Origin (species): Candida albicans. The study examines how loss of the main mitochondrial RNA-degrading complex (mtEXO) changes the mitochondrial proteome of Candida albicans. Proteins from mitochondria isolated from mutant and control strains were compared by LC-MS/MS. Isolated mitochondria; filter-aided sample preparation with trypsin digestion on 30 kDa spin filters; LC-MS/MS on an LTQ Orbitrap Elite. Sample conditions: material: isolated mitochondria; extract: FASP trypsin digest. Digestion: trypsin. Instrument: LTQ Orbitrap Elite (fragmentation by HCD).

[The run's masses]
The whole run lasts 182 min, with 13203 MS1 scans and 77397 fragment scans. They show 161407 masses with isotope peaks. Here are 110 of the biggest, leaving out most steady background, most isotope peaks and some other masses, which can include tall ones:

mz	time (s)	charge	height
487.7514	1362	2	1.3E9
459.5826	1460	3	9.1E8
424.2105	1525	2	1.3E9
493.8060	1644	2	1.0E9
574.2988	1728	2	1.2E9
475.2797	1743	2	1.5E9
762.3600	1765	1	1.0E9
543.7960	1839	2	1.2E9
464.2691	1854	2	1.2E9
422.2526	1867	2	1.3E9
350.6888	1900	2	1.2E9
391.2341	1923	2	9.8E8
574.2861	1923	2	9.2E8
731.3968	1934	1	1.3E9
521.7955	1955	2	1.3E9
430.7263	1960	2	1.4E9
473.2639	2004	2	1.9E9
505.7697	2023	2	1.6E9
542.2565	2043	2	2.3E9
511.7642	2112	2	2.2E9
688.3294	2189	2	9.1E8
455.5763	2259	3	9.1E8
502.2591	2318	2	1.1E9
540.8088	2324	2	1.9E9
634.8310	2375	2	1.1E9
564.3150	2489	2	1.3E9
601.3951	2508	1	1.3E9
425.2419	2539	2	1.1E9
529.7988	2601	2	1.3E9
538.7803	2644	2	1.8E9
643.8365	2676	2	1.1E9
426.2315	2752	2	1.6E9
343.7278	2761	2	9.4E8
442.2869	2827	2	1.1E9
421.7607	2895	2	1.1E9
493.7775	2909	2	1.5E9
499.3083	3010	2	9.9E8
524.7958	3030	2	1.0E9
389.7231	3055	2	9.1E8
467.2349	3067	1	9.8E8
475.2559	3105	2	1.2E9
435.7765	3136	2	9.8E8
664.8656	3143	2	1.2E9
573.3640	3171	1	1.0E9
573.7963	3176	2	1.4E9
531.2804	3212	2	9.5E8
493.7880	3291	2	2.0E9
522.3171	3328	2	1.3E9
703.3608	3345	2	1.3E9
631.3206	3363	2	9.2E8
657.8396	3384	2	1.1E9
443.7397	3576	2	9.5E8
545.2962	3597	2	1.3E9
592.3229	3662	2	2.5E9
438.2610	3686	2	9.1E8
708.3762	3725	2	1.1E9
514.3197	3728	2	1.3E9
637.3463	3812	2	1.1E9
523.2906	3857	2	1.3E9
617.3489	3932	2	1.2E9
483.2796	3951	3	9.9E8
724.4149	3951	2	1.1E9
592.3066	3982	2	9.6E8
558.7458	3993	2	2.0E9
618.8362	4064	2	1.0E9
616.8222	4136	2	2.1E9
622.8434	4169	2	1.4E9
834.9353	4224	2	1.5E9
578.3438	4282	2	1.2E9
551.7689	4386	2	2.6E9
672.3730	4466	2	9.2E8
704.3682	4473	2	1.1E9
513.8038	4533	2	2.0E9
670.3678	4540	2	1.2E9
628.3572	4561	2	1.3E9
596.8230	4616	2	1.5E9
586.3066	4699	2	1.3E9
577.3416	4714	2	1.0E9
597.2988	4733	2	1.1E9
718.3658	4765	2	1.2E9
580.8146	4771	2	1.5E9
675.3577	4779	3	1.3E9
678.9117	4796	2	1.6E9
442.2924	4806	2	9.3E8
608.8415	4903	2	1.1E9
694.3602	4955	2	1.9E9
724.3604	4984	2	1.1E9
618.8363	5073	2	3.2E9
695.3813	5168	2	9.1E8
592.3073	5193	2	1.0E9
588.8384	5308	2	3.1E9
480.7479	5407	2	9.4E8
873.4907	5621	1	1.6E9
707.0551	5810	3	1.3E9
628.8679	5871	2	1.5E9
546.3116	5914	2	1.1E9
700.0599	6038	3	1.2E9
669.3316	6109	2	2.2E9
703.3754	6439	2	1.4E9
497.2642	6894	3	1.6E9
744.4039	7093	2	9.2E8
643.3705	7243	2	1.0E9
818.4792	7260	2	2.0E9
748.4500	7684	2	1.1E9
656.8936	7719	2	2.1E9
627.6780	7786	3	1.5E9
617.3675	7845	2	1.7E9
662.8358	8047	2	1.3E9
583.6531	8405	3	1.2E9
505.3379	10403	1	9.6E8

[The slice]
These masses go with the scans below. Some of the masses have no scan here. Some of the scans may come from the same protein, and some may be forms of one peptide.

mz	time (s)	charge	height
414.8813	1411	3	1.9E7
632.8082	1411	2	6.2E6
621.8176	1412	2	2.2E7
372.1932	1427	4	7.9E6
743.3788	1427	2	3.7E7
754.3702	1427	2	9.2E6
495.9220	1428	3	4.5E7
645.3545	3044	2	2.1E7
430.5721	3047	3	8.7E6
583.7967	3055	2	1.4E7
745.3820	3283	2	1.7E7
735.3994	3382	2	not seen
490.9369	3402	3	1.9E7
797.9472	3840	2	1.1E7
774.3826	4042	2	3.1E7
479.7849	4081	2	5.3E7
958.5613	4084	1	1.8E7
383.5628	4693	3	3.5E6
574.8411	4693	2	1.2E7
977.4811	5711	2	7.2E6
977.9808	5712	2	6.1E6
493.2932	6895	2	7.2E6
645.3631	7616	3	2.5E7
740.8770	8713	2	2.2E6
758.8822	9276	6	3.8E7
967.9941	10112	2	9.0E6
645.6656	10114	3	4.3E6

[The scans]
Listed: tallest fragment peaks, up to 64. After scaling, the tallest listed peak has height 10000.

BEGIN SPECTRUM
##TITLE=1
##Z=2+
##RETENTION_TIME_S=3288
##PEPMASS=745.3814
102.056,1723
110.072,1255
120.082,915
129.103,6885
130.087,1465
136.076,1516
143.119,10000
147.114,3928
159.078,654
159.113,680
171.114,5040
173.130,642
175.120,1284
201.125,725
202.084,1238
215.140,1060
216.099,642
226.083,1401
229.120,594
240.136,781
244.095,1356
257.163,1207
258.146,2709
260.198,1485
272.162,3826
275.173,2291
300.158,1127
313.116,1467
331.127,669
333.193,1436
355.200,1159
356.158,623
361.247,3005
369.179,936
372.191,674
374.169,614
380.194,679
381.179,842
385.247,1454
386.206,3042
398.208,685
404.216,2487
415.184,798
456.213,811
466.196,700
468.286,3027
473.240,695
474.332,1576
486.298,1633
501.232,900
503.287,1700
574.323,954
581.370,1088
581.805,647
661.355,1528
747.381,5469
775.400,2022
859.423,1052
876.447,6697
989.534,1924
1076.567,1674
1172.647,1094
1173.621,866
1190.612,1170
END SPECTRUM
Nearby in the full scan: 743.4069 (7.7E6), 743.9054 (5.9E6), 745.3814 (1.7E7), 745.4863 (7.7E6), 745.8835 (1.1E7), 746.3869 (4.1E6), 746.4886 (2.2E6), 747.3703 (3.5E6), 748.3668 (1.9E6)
Candidates:
1. GIENSITNSAVEQK	very strong, 99%
Identified fragments:
102.056,immonium E
129.103,y1-H2O
130.087,y1-NH3
143.119,a2
147.114,y1
159.078,internal SA
171.114,b2
173.130,internal SI-CO
201.125,internal SI
202.084,internal NS
215.140,internal IT
216.099,internal TN
226.083,internal EN-H2O
229.120,internal VE
244.095,internal EN
257.163,y2-H2O
258.146,y2-NH3
272.162,a3
275.173,y2
300.158,b3
313.116,internal ENS-H2O
331.127,internal ENS
372.191,internal NSAV
374.169,internal TNSA
386.206,y3-H2O
404.216,y3
473.240,a5
501.232,b5
503.287,y4
574.323,y5
661.355,y6
775.400,y7
859.423,y8-NH3
876.447,y8
989.534,y9
1076.567,y10
1190.612,y11

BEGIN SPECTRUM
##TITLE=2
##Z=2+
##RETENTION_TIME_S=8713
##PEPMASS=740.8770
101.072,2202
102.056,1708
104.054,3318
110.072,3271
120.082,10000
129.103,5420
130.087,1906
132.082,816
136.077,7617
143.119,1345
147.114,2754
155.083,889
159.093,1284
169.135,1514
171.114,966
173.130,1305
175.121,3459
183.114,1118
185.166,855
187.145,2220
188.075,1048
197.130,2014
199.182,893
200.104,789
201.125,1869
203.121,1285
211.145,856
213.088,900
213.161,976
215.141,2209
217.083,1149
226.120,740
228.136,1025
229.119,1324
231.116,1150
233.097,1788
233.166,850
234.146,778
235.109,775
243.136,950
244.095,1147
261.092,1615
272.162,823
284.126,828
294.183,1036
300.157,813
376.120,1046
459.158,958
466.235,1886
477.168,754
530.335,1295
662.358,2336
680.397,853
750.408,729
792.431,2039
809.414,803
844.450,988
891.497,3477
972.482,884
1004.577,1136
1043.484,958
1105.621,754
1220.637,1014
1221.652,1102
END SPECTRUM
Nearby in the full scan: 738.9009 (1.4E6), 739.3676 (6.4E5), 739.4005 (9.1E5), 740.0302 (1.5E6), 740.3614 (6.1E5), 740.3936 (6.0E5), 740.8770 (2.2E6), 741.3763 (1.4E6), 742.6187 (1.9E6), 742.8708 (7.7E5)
Candidates:
1. MEDTIVFDLIER	very strong, 99%
Identified fragments:
102.056,immonium E
104.054,immonium M
120.082,immonium F
175.121,y1
233.097,a2
261.092,b2
376.120,b3
459.158,b4-H2O
477.168,b4
530.335,y4
792.431,y6
891.497,y7
1004.577,y8
1105.621,y9

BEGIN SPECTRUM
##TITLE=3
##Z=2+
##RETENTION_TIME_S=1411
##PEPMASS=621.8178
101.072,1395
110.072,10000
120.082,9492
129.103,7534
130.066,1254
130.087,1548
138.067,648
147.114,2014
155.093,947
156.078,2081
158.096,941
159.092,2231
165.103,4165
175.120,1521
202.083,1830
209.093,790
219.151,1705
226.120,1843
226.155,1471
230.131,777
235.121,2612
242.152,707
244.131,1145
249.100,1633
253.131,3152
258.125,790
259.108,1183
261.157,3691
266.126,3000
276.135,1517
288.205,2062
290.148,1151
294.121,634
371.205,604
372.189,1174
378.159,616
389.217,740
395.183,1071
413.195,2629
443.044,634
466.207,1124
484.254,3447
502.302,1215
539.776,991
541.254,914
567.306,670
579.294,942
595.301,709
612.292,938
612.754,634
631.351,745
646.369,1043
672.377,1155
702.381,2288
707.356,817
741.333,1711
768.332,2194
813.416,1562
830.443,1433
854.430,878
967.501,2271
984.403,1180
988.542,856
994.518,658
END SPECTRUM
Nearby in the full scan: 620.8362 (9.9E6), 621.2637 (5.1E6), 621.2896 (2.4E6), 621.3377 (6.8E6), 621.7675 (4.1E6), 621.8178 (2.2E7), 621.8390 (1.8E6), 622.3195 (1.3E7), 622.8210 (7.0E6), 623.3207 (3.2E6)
Candidates:
1. FQHQAELQNK	very strong, 99%
Identified fragments:
101.072,immonium Q
110.072,immonium H
120.082,immonium F
129.103,y1-H2O
130.087,y1-NH3
147.114,y1
242.152,internal LQ
244.131,y2-NH3
258.125,b2-H2O
259.108,b2-NH3
261.157,y2
266.126,internal QH
276.135,b2
371.205,y3-H2O
372.189,y3-NH3
389.217,y3
395.183,b3-H2O
413.195,b3
466.207,internal HQAE
484.254,y8(2+)
502.302,y4
539.776,y9-NH3(2+)
541.254,b4
612.292,b5
631.351,y5
702.381,y6
741.333,b6
813.416,y7-NH3
830.443,y7
967.501,y8

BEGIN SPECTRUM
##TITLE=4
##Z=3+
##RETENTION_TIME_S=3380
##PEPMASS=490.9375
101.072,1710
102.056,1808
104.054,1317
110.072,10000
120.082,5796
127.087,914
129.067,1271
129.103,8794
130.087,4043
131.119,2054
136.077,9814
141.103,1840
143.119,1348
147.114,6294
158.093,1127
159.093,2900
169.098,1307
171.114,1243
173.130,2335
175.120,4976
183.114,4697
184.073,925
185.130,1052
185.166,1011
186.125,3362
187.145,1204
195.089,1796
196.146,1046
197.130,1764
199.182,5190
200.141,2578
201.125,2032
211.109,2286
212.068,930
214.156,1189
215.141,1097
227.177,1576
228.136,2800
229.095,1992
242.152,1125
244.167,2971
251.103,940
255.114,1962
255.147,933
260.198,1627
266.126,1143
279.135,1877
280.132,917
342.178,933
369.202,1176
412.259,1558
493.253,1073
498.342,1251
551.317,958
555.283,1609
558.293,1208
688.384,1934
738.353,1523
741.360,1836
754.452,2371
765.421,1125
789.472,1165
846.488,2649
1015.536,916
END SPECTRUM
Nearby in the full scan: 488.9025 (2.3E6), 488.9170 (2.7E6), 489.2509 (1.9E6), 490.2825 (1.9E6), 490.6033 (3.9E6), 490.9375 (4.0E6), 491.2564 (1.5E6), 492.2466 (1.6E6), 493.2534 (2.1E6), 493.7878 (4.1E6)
Candidates:
1. LNNLNNVHQYLK selected as M+1	very strong, 99%
Identified fragments:
101.072,immonium Q
110.072,immonium H
129.103,y1-H2O
130.087,y1-NH3
136.077,immonium Y
147.114,y1
200.141,a2
211.109,b2-NH3
228.136,b2
260.198,y2
342.178,b3
551.317,y4
688.384,y5
1015.536,y8

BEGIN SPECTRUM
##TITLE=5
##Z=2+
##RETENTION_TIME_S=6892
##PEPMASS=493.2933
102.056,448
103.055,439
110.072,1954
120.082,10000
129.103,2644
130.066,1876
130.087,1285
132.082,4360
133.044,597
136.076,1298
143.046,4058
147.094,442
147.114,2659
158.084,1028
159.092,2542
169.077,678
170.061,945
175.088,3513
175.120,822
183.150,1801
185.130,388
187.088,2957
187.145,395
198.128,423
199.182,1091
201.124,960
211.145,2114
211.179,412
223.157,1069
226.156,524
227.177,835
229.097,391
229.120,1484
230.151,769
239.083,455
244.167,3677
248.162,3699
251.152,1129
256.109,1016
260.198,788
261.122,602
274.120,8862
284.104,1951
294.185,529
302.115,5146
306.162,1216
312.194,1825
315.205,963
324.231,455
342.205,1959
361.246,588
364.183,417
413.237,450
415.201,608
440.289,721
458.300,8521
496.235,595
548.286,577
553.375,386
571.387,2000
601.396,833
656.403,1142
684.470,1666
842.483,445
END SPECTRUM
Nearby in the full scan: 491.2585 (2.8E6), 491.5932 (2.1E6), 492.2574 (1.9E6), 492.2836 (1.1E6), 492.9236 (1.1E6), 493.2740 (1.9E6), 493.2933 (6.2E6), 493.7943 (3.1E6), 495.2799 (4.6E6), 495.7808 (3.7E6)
Candidates:
1. DWIIPLTK	very strong, 99%
Identified fragments:
129.103,y1-H2O
130.087,y1-NH3
147.114,y1
159.092,immonium W
230.151,y2-H2O
248.162,y2
274.120,a2
284.104,b2-H2O
294.185,internal PLT-H2O
302.115,b2
312.194,internal PLT
324.231,internal IIP
361.246,y3
415.201,b3
440.289,y4-H2O
458.300,y4
553.375,y5-H2O
571.387,y5
684.470,y6

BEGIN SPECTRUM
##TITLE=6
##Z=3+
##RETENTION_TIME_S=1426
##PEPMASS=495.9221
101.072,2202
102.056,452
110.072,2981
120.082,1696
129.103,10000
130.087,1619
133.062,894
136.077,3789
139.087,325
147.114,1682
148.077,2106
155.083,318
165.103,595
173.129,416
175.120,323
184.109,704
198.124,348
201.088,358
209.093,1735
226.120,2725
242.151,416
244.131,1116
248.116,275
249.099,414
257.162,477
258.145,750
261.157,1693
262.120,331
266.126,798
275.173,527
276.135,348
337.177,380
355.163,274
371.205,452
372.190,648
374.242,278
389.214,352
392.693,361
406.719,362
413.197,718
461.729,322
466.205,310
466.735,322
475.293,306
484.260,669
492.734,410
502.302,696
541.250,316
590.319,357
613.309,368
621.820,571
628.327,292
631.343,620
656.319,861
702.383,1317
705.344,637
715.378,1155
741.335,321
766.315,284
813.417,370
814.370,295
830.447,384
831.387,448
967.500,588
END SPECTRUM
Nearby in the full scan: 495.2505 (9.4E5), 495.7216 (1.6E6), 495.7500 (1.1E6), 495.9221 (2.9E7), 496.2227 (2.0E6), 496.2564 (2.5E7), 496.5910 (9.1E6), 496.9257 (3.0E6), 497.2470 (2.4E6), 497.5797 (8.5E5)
Against scan 3, the neutral mass is about 243.12 Da heavier. The peaks in common include scan 3's y1, y2, y3, y4, y5, y6, y7 and y8. Shifted by that mass: that scan's b3 to 656.319 (b5 here).
Candidates:
1. DKFQHQAELQNK	very strong, 99%
Identified fragments:
101.072,immonium Q
102.056,immonium E
110.072,immonium H
120.082,immonium F
129.103,y1-H2O
130.087,y1-NH3
147.114,y1
226.120,b2-H2O
244.131,b2
261.157,y2
371.205,y3-H2O
372.190,y3-NH3
389.214,y3
392.693,b6(2+)
406.719,y7-H2O(2+)
413.197,internal FQH
466.205,internal HQAE
492.734,b8(2+)
502.302,y4
613.309,b10(2+)
621.820,y10(2+)
628.327,a5
631.343,y5
656.319,b5
702.383,y6
813.417,y7-NH3
830.447,y7
967.500,y8

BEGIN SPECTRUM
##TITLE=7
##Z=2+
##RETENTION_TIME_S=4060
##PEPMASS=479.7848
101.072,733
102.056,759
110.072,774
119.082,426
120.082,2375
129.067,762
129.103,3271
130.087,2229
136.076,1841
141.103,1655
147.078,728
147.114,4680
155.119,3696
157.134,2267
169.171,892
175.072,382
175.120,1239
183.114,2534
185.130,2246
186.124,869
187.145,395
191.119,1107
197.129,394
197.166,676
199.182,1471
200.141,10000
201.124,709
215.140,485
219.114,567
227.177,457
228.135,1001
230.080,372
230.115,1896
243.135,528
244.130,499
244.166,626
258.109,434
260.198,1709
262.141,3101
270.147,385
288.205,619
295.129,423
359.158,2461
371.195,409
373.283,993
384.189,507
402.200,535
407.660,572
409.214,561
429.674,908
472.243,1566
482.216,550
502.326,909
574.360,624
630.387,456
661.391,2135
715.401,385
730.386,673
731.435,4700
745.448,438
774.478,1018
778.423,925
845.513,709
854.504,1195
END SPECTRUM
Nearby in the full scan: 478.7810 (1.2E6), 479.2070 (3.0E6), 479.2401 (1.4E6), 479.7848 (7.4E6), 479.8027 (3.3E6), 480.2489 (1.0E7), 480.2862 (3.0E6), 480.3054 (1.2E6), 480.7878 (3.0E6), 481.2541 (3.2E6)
Candidates:
1. NITQELLK	very strong, 99%
Identified fragments:
101.072,immonium Q
102.056,immonium E
129.103,y1-H2O
130.087,y1-NH3
147.114,y1
200.141,a2
228.135,b2
260.198,y2
359.158,internal TQE
371.195,internal QEL
373.283,y3
472.243,internal ITQE
502.326,y4
630.387,y5
731.435,y6

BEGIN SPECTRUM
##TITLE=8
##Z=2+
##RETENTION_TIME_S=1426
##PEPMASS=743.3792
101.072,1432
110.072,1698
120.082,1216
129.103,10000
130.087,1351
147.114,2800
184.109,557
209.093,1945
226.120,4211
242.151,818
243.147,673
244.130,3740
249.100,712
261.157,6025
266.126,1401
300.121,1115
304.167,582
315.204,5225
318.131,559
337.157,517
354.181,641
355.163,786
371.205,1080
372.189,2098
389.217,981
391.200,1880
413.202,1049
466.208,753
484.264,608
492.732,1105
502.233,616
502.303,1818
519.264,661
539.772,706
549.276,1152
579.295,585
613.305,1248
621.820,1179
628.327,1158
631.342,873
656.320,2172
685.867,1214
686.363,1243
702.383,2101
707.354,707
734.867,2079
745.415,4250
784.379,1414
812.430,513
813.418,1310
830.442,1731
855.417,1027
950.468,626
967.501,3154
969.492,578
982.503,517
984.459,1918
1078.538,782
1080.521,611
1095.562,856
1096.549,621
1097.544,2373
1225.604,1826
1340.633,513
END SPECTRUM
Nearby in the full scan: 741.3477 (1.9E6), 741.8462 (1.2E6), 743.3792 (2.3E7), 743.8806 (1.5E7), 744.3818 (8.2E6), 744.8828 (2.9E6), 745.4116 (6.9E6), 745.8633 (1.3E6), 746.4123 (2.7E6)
The same neutral mass as scan 6, in a different charge state and at about the same time. The peaks in common include that scan's y2, y3, y4, y5, y6, y7, y8 and y10(2+).
Candidates:
1. DKFQHQAELQNK	very strong, 99%
Identified fragments:
101.072,immonium Q
110.072,immonium H
120.082,immonium F
129.103,y1-H2O
130.087,y1-NH3
147.114,y1
226.120,b2-H2O
242.151,internal LQ
243.147,y2-H2O
244.130,b2
261.157,y2
266.126,internal QH
371.205,y3-H2O
372.189,y3-NH3
389.217,y3
391.200,b3
466.208,internal HQAE
492.732,b8(2+)
502.233,b4-NH3
502.303,y4
519.264,b4
539.772,y9-NH3(2+)
549.276,b9(2+)
613.305,b10(2+)
621.820,y10(2+)
628.327,a5
631.342,y5
656.320,b5
685.867,y11(2+)
686.363,y11(2+) isotope
702.383,y6
734.867,precursor-NH3(2+)
784.379,b6
812.430,y7-H2O
813.418,y7-NH3
830.442,y7
855.417,b7
950.468,y8-NH3
967.501,y8
984.459,b8
1078.538,y9-NH3
1080.521,b9-NH3
1095.562,y9
1097.544,b9
1225.604,b10

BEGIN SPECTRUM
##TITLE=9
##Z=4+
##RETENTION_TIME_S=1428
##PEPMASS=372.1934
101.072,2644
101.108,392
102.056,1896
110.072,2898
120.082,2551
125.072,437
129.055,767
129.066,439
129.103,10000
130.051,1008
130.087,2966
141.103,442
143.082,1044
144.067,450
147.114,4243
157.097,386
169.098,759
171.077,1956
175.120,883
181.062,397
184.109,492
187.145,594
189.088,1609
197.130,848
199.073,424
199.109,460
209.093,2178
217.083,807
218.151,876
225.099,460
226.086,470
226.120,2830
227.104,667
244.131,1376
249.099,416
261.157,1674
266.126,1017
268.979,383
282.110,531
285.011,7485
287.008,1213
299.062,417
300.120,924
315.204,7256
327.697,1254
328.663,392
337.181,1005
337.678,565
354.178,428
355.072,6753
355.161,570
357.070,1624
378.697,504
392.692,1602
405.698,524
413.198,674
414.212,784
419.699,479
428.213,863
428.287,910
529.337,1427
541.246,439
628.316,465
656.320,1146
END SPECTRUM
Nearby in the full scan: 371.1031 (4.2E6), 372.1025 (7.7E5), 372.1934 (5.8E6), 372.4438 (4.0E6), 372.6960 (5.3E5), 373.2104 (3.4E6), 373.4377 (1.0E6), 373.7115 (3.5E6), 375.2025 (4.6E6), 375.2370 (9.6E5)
Same neutral mass as scan 6, in a different charge state and at about the same time. The peaks in common include scan 6's b2, b5, b6(2+), y1 and y2.
Candidates:
1. DKFQHQAELQNK	very strong, 99%
Identified fragments:
101.072,immonium Q
101.108,immonium K
102.056,immonium E
110.072,immonium H
120.082,immonium F
129.103,y1-H2O
130.087,y1-NH3
147.114,y1
226.120,b2-H2O
227.104,b2-NH3
244.131,b2
261.157,y2
328.663,b5(2+)
392.692,b6(2+)
413.198,internal FQH
419.699,b7-NH3(2+)
428.213,b7(2+)
656.320,b5

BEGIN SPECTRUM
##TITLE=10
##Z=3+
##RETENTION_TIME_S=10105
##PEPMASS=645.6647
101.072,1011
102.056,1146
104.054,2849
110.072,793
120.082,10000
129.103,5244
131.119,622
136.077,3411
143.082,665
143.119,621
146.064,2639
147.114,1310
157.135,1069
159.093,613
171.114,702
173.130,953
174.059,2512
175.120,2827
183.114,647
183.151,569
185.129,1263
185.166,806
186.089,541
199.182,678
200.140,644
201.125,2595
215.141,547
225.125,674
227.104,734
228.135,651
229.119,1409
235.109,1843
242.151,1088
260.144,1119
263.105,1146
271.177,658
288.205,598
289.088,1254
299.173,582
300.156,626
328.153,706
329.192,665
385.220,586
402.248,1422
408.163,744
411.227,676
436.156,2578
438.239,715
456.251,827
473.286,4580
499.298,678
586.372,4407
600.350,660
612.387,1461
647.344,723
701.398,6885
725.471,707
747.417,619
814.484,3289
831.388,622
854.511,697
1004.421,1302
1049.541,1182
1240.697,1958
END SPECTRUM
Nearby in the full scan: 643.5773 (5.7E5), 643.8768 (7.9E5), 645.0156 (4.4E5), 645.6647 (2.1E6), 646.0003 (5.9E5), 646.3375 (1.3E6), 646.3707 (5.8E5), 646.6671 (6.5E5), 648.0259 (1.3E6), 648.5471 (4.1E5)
Candidates:
1. [Acetyl]-MDFMKPETVLDLANIR	very strong, 99%
Identified fragments:
102.056,immonium E
104.054,immonium M
120.082,immonium F
146.064,a1
157.135,internal LA-CO
173.130,internal TV-CO
174.059,b1
175.120,y1
183.114,internal TV-H2O
185.129,internal LA
186.089,internal AN
200.140,internal NI-CO
201.125,internal TV
227.104,internal PE
228.135,internal NI
229.119,internal LD
235.109,internal DF-CO
260.144,internal MK
263.105,internal DF
271.177,y2-NH3
288.205,y2
289.088,b2
299.173,internal LAN
300.156,internal DLA
328.153,internal PET
385.220,y3-NH3
402.248,y3
408.163,a3
436.156,b3
456.251,internal KPET
473.286,y4
586.372,y5
701.398,y6
814.484,y7
1004.421,b8-H2O
1240.697,y11

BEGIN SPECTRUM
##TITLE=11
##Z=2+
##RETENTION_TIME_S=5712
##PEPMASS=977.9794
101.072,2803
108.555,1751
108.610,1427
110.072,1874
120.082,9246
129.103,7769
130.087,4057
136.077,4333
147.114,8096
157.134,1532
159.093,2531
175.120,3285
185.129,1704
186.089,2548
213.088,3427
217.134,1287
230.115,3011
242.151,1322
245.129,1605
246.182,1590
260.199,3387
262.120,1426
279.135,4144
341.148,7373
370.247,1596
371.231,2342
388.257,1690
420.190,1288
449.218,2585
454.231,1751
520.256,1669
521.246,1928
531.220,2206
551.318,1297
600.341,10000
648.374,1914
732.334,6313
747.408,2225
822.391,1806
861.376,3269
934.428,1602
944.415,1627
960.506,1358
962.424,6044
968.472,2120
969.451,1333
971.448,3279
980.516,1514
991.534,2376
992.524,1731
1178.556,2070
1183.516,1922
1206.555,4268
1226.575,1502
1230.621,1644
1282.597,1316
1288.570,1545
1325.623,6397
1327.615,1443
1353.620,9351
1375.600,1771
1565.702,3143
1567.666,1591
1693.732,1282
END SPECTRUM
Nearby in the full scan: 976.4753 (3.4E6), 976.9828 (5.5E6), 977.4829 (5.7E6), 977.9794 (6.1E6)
Candidates:
1. RYEAPDETPFFPDQLK selected as M+2	very strong, 99%
Identified fragments:
101.072,immonium Q
120.082,immonium F
129.103,y1-H2O
130.087,y1-NH3
136.077,immonium Y
147.114,y1
213.088,internal PD
217.134,internal PF-CO
242.151,internal QL
245.129,internal PF
260.199,y2
341.148,internal PDQ
370.247,y3-H2O
371.231,y3-NH3
388.257,y3
449.218,b3
454.231,internal PDQL
520.256,b4
521.246,b9-H2O(2+)
600.341,y5
732.334,b6
747.408,y6
861.376,b7
934.428,a8
944.415,b8-H2O
962.424,b8
968.472,precursor-NH3(2+)
991.534,y8
1178.556,a10
1206.555,b10
1325.623,a11
1353.620,b11
1565.702,b13
1693.732,b14

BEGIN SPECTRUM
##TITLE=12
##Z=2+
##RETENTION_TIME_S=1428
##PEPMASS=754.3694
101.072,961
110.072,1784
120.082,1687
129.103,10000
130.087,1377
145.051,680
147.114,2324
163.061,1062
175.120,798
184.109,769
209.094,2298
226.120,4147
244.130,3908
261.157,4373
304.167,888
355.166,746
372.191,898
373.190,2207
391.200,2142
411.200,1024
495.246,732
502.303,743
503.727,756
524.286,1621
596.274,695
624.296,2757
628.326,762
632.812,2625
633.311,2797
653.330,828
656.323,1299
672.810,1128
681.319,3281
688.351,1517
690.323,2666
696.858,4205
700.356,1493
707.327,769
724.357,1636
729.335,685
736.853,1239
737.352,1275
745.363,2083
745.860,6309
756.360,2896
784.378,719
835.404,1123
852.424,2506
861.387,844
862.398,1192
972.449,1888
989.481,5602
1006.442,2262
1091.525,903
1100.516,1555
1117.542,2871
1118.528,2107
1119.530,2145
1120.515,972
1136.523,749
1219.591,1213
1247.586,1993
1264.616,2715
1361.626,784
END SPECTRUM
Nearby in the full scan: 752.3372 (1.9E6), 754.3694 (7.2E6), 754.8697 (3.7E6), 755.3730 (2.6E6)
Relative to scan 9, the neutral mass is about 21.98 Da heavier. Recurring here: that scan's b2, b5, y1 and y2.
Candidates:
1. DKFQHQAELQNK plus a sodium ion in place of a proton (+21.982 Da), site not determined	strong, 90%
Identified fragments:
101.072,immonium Q
110.072,immonium H
120.082,immonium F
129.103,y1-H2O
130.087,y1-NH3
147.114,y1
226.120,b2-H2O
244.130,b2
261.157,y2
372.191,y3-NH3
373.190,b3-H2O
391.200,b3
495.246,y8(2+)
502.303,y4
503.727,b8(2+)
624.296,b10(2+)
628.326,a5
632.812,y10(2+)
633.311,y10(2+) isotope
653.330,y5
656.323,b5
672.810,b11-NH3(2+)
681.319,b11(2+)
688.351,y11-NH3(2+)
696.858,y11(2+)
745.363,precursor-H2O(2+)
745.860,precursor-NH3(2+)
784.378,b6
835.404,y7-NH3
852.424,y7
972.449,y8-NH3
989.481,y8
1006.442,b8
1091.525,a9
1100.516,y9-NH3
1117.542,y9
1119.530,b9
1219.591,a10
1247.586,b10
1264.616,y10
1361.626,b11

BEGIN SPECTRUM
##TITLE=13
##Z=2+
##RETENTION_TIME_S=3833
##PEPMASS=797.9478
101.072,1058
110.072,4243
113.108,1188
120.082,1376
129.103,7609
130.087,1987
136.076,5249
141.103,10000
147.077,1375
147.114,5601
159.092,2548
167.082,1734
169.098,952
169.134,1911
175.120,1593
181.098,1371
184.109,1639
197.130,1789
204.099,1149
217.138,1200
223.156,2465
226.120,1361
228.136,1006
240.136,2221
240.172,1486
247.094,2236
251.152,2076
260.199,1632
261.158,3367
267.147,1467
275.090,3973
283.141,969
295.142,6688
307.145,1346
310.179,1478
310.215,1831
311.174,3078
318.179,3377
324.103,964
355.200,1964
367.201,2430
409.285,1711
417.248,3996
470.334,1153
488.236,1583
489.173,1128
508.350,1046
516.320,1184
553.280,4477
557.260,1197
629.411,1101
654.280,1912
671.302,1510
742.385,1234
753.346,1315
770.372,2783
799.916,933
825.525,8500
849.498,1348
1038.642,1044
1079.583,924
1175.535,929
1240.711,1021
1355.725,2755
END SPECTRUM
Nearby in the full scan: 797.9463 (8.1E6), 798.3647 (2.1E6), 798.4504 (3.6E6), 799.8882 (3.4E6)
Candidates:
1. KKC[Carbamidomethyl]VVYLC[Carbamidomethyl]AVLNK	very weak, 25%
Identified fragments:
129.103,y1-H2O
130.087,y1-NH3
136.076,immonium Y
147.114,y1
240.172,b2-NH3
261.158,y2
553.280,b9-NH3(2+)
1079.583,y9

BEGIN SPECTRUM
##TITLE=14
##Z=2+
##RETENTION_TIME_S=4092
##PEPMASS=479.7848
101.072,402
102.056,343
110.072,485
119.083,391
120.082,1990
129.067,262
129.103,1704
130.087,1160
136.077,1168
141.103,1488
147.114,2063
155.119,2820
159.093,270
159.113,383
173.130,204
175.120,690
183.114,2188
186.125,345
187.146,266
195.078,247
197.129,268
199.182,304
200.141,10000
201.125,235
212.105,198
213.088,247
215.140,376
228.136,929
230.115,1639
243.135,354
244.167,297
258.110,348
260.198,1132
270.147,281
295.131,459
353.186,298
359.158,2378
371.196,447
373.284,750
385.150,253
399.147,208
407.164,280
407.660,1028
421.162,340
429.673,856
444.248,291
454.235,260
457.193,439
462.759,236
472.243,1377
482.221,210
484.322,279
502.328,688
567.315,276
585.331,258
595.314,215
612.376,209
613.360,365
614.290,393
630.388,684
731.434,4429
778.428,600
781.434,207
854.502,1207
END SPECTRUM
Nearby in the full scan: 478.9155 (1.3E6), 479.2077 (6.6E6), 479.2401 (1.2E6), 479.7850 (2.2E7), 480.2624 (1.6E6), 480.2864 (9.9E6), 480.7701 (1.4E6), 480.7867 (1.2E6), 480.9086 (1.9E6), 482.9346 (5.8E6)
The same precursor as scan 7. Shared peaks include scan 7's b2, y1, y2, y3, y4, y5 and y6.
Candidates:
1. NITQELLK	very strong, 99%
Identified fragments:
101.072,immonium Q
102.056,immonium E
129.103,y1-H2O
130.087,y1-NH3
147.114,y1
187.146,internal IT-CO
197.129,internal IT-H2O
200.141,a2
212.105,internal TQ-H2O
215.140,internal IT
228.136,b2
230.115,internal TQ
243.135,internal EL
258.110,internal QE
260.198,y2
353.186,internal QEL-H2O
359.158,internal TQE
371.196,internal QEL
373.284,y3
472.243,internal ITQE
502.328,y4
612.376,y5-H2O
613.360,y5-NH3
630.388,y5
731.434,y6

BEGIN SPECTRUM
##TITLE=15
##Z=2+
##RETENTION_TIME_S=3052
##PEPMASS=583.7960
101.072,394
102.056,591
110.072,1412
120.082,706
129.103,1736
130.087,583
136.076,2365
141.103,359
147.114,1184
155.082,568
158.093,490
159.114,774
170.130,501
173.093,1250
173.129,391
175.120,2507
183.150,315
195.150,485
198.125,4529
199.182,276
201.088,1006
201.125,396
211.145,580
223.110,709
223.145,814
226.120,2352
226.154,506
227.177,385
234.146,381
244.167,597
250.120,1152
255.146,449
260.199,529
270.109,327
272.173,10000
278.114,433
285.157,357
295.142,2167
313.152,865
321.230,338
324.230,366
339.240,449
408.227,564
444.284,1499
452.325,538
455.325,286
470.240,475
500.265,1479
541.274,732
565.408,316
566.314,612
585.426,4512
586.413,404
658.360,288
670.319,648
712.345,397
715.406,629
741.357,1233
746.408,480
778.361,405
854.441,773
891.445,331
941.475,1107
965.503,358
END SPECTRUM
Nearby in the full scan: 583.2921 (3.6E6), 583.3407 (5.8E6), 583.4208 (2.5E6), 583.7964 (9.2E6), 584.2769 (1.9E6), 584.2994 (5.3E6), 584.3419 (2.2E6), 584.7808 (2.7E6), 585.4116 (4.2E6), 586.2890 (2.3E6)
Candidates:
1. AESYGVDPSLK selected as M+1	moderate, 80%
Identified fragments:
102.056,immonium E
129.103,y1-H2O
130.087,y1-NH3
136.076,immonium Y
147.114,y1
173.093,a2
201.088,b2
260.199,y2
270.109,b3-H2O
444.284,y4
715.406,y7
965.503,y9

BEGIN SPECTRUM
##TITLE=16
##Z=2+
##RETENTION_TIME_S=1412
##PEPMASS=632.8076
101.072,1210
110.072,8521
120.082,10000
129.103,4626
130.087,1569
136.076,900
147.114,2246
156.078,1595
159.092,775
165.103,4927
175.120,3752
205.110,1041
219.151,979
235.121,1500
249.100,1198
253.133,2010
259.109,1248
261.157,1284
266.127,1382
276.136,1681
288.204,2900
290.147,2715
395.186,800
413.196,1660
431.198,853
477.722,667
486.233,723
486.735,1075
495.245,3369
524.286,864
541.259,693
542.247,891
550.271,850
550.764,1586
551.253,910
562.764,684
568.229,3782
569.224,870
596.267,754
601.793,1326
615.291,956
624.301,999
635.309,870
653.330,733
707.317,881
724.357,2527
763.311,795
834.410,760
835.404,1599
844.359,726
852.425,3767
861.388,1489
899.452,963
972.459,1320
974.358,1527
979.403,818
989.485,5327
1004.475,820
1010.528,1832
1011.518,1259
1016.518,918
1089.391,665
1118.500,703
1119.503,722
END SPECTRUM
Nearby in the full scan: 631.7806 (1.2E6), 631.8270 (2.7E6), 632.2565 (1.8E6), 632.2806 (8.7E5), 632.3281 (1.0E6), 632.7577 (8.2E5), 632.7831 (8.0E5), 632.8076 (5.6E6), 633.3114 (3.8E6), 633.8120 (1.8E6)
Relative to scan 3, the neutral mass is about 21.98 Da heavier. Recurring here: that scan's b2, b3, b4, y1 and y2. Shifted by that mass: scan 3's b6 to 763.311, y5 to 653.330, y6 to 724.357, y7 to 852.425, y8 to 989.485.
Candidates:
1. FQHQAELQNK and a sodium ion in place of a proton (+21.982 Da), position not fixed by the fragments	strong, 90%
Identified fragments:
101.072,immonium Q
110.072,immonium H
120.082,immonium F
129.103,y1-H2O
130.087,y1-NH3
147.114,y1
259.109,b2-NH3
261.157,y2
266.127,internal QH
276.136,b2
395.186,b3-H2O
413.196,b3
486.735,y8-NH3(2+)
495.245,y8(2+)
541.259,b4
550.271,y9-H2O(2+)
550.764,y9-NH3(2+)
624.301,precursor-NH3(2+)
653.330,y5
724.357,y6
763.311,b6
834.410,y7-H2O
835.404,y7-NH3
852.425,y7
972.459,y8-NH3
989.485,y8
1118.500,b9
1119.503,b9 isotope

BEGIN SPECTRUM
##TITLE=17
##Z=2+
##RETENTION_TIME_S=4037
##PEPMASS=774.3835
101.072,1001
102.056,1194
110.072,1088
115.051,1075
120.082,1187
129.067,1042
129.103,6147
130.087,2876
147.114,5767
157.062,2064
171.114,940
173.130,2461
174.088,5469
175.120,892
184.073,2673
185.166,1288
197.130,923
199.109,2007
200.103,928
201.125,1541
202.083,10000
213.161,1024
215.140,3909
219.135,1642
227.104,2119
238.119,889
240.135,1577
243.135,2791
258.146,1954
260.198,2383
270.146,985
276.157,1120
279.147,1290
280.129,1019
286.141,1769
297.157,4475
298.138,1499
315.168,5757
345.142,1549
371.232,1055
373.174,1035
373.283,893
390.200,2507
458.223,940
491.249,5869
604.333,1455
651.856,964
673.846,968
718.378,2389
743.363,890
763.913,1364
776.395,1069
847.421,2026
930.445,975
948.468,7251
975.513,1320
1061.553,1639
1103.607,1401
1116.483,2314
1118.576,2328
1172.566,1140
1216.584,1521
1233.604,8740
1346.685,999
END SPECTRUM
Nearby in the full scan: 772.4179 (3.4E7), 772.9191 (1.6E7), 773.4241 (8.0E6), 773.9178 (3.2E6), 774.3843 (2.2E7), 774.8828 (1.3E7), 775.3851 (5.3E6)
Candidates:
1. NSLN[Deamidated]GITENITNEK	very strong, 99%
Identified fragments:
102.056,immonium E
129.103,y1-H2O
130.087,y1-NH3
147.114,y1
171.114,internal GI
173.130,internal SL-CO
174.088,a2
184.073,b2-H2O
197.130,internal IT-H2O
201.125,internal SL
202.083,b2
215.140,internal IT
258.146,y2-H2O
276.157,y2
286.141,internal LN[Deamidated]G
297.157,b3-H2O
298.138,b3-NH3
315.168,b3
345.142,internal TEN
373.174,y3-NH3
390.200,y3
491.249,y4
604.333,y5
673.846,y12(2+)
718.378,y6
847.421,y7
948.468,y8
1061.553,y9
1118.576,y10
1216.584,y11-NH3
1233.604,y11
1346.685,y12

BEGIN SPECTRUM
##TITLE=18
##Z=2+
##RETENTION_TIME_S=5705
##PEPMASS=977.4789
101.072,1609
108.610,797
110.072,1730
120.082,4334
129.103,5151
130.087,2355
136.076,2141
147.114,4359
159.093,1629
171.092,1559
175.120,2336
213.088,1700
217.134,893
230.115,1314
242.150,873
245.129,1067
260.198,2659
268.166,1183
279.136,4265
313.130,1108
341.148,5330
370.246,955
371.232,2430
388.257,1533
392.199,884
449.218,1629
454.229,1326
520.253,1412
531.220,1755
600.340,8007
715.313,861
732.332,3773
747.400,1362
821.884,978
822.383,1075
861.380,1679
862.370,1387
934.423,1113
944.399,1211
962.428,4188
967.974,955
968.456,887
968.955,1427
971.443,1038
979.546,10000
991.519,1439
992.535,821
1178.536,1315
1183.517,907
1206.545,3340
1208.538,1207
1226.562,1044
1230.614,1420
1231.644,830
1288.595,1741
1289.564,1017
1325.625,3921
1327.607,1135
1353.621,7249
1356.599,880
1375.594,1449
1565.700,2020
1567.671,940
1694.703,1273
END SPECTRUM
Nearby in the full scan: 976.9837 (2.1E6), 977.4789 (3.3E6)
Candidates:
1. RYEAPDETPFFPDQLK selected as M+1	very strong, 99%
Identified fragments:
101.072,immonium Q
120.082,immonium F
129.103,y1-H2O
130.087,y1-NH3
136.076,immonium Y
147.114,y1
213.088,internal PD
217.134,internal PF-CO
242.150,internal QL
245.129,internal PF
260.198,y2
341.148,internal PDQ
370.246,y3-H2O
371.232,y3-NH3
388.257,y3
392.199,internal PFF
449.218,b3
454.229,internal PDQL
520.253,b4
600.340,y5
715.313,b6-NH3
732.332,b6
747.400,y6
861.380,b7
962.428,b8
967.974,precursor-H2O(2+)
968.456,precursor-NH3(2+)
968.955,precursor-NH3(2+) isotope
991.519,y8
1206.545,b10
1325.625,a11
1353.621,b11
1565.700,b13

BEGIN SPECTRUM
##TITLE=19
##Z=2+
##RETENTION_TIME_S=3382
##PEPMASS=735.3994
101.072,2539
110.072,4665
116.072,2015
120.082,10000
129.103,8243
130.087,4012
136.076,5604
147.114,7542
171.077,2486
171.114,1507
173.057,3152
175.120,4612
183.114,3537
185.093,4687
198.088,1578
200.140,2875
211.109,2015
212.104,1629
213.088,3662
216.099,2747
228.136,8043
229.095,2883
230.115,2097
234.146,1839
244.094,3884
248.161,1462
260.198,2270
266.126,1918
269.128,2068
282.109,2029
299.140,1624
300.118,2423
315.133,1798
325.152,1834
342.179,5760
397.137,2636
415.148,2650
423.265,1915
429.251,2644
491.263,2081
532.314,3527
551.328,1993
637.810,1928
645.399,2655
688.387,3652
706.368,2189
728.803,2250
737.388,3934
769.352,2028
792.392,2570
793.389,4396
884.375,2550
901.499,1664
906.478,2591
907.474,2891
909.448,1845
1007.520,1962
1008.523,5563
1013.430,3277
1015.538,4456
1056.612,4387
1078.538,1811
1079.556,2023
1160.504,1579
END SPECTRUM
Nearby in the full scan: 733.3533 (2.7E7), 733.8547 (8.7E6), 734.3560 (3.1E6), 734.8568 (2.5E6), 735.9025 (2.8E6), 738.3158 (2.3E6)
Candidates:
1. LNNLNNVHQYLK	very strong, 99%
Identified fragments:
101.072,immonium Q
110.072,immonium H
129.103,y1-H2O
130.087,y1-NH3
136.076,immonium Y
147.114,y1
200.140,a2
211.109,b2-NH3
228.136,b2
260.198,y2
325.152,b3-NH3
342.179,b3
423.265,y3
551.328,y4
688.387,y5
901.499,y7
1015.538,y8

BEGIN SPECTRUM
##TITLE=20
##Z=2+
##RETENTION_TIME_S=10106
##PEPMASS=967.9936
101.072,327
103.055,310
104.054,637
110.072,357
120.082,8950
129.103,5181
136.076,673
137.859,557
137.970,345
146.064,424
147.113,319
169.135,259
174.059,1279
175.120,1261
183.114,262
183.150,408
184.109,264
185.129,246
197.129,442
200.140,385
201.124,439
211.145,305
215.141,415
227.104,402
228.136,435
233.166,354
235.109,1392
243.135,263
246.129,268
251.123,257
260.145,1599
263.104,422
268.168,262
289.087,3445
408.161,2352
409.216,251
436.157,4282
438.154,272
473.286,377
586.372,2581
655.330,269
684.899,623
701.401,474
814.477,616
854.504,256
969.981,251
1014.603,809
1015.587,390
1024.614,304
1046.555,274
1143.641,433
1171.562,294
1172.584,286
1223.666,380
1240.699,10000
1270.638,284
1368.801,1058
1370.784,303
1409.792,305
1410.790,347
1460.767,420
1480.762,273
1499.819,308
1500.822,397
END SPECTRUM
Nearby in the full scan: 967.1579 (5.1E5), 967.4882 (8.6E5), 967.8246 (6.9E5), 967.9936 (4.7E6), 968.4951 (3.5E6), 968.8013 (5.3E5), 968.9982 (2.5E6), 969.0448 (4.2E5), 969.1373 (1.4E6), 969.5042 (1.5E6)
The same neutral mass as scan 10, at another charge and at about the same time. Recurring here: scan 10's b2, b3, y1, y4, y5, y6, y7 and y11.
Candidates:
1. [Acetyl]-MDFMKPETVLDLANIR	very strong, 99%
Identified fragments:
104.054,immonium M
120.082,immonium F
146.064,a1
174.059,b1
175.120,y1
183.114,internal TV-H2O
185.129,internal LA
200.140,internal NI-CO
201.124,internal TV
227.104,internal PE
228.136,internal NI
235.109,internal DF-CO
260.145,internal MK
263.104,internal DF
289.087,b2
408.161,a3
436.157,b3
473.286,y4
586.372,y5
655.330,internal PETVLD
684.899,y12(2+)
701.401,y6
814.477,y7
1014.603,y9
1143.641,y10
1223.666,y11-NH3
1240.699,y11
1368.801,y12
1499.819,y13
1500.822,y13 isotope

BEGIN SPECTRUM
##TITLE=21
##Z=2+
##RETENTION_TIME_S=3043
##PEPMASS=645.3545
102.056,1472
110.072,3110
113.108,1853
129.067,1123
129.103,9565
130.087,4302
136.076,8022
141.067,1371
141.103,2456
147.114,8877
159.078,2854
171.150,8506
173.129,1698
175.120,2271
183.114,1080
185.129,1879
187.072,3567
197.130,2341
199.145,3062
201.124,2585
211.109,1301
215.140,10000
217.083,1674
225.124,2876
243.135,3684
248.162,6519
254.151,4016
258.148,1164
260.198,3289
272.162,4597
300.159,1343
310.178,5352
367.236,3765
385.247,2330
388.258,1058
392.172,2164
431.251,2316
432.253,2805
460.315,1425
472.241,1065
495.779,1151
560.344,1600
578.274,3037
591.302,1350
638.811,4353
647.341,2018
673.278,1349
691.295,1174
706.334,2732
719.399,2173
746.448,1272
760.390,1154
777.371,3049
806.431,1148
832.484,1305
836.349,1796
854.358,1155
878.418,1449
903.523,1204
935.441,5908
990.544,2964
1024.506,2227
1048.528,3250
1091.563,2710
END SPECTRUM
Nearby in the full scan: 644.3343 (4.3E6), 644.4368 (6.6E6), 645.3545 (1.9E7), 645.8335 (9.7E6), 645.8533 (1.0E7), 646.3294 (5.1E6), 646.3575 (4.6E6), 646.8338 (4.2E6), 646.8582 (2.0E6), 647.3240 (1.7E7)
Candidates:
1. GEISAIKDIDTK	very strong, 99%
Identified fragments:
102.056,immonium E
129.103,y1-H2O
130.087,y1-NH3
147.114,y1
159.078,a2
187.072,b2
248.162,y2
272.162,a3
300.159,b3
385.247,internal ISAI
472.241,internal KDID
495.779,y9(2+)
591.302,y5
719.399,y6
832.484,y7
903.523,y8
990.544,y9

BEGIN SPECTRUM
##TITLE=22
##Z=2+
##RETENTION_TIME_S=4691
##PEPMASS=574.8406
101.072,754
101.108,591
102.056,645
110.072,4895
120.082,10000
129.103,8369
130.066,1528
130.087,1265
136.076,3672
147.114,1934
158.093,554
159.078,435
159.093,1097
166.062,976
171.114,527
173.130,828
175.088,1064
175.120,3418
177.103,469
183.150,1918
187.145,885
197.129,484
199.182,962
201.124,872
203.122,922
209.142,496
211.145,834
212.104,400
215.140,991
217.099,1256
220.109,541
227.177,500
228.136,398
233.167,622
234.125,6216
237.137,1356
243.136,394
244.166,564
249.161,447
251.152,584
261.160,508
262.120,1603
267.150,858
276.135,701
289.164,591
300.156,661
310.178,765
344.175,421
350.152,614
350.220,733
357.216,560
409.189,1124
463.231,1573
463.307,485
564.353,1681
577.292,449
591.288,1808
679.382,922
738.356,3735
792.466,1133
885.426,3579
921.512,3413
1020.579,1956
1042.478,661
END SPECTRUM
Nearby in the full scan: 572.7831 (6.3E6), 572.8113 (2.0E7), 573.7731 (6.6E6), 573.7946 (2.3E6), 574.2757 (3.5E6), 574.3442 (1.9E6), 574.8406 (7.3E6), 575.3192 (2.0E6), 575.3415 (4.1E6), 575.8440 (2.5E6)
Candidates:
1. KVEIDYLLR	very strong, 99%
Identified fragments:
101.108,a1
102.056,immonium E
136.076,immonium Y
158.093,y1-NH3
175.120,y1
211.145,b2-NH3
357.216,b3
564.353,y4
679.382,y5
792.466,y6
921.512,y7
1020.579,y8

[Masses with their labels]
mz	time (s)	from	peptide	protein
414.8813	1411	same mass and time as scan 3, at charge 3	FQHQAELQNK	ATP synthase assembly factor FMC1, mitochondrial (Q5APE0)
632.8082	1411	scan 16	FQHQAELQNK with a sodium ion in place of a proton (+21.982 Da); the site is not settled	ATP synthase assembly factor FMC1, mitochondrial (Q5APE0)
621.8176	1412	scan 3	FQHQAELQNK	ATP synthase assembly factor FMC1, mitochondrial (Q5APE0)
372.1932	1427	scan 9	DKFQHQAELQNK	ATP synthase assembly factor FMC1, mitochondrial (Q5APE0)
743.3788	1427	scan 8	DKFQHQAELQNK	ATP synthase assembly factor FMC1, mitochondrial (Q5APE0)
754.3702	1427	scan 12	DKFQHQAELQNK with a sodium ion in place of a proton (+21.982 Da) (unlocalised)	ATP synthase assembly factor FMC1, mitochondrial (Q5APE0)
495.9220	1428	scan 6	DKFQHQAELQNK	ATP synthase assembly factor FMC1, mitochondrial (Q5APE0)
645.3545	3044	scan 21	GEISAIKDIDTK	ATP synthase assembly factor FMC1, mitochondrial (Q5APE0)
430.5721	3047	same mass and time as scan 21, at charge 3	GEISAIKDIDTK	ATP synthase assembly factor FMC1, mitochondrial (Q5APE0)
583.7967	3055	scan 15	AESYGVDPSLK selected as M+1 (uncertain)	ARO7, if the peptide is right
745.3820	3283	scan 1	GIENSITNSAVEQK	ARO7
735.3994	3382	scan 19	LNNLNNVHQYLK	ATP synthase assembly factor FMC1, mitochondrial (Q5APE0)
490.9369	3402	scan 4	LNNLNNVHQYLK selected as M+1	ATP synthase assembly factor FMC1, mitochondrial (Q5APE0)
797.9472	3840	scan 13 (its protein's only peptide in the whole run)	KKC[Carbamidomethyl]VVYLC[Carbamidomethyl]AVLNK (only a guess)	EST1, if the peptide is right (rests on one peptide)
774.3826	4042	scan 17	NSLN[Deamidated]GITENITNEK	ATP synthase assembly factor FMC1, mitochondrial (Q5APE0)
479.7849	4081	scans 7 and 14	NITQELLK	ATP synthase assembly factor FMC1, mitochondrial (Q5APE0)
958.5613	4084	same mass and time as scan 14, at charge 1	NITQELLK	ATP synthase assembly factor FMC1, mitochondrial (Q5APE0)
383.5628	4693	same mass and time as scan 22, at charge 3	KVEIDYLLR	ARO7
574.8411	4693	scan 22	KVEIDYLLR	ARO7
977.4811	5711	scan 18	RYEAPDETPFFPDQLK selected as M+1	ARO7
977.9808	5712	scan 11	RYEAPDETPFFPDQLK selected as M+2	ARO7
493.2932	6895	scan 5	DWIIPLTK	ARO7
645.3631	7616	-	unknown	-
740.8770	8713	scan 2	MEDTIVFDLIER	ARO7
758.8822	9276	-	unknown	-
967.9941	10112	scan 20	[Acetyl]-MDFMKPETVLDLANIR	ARO7
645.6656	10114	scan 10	[Acetyl]-MDFMKPETVLDLANIR	ARO7

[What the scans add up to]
- Scans 1, 2, 5, 10, 11, 18, 20 and 22: 6 peptides of Chorismate mutase (ARO7, Q59TS4). These scans cover residues 1-16, 22-33, 74-89, 185-198 and 237-253 of its 268 residues. Scan 15 may belong here too.
- Scans 3, 4, 6, 7, 8, 9, 12, 14, 16, 17, 19 and 21: 6 peptides of ATP synthase assembly factor FMC1, mitochondrial (CAALFM_C109620CA, Q5APE0). These scans cover residues 17-24, 56-67, 74-99 and 106-117 of its 154 residues.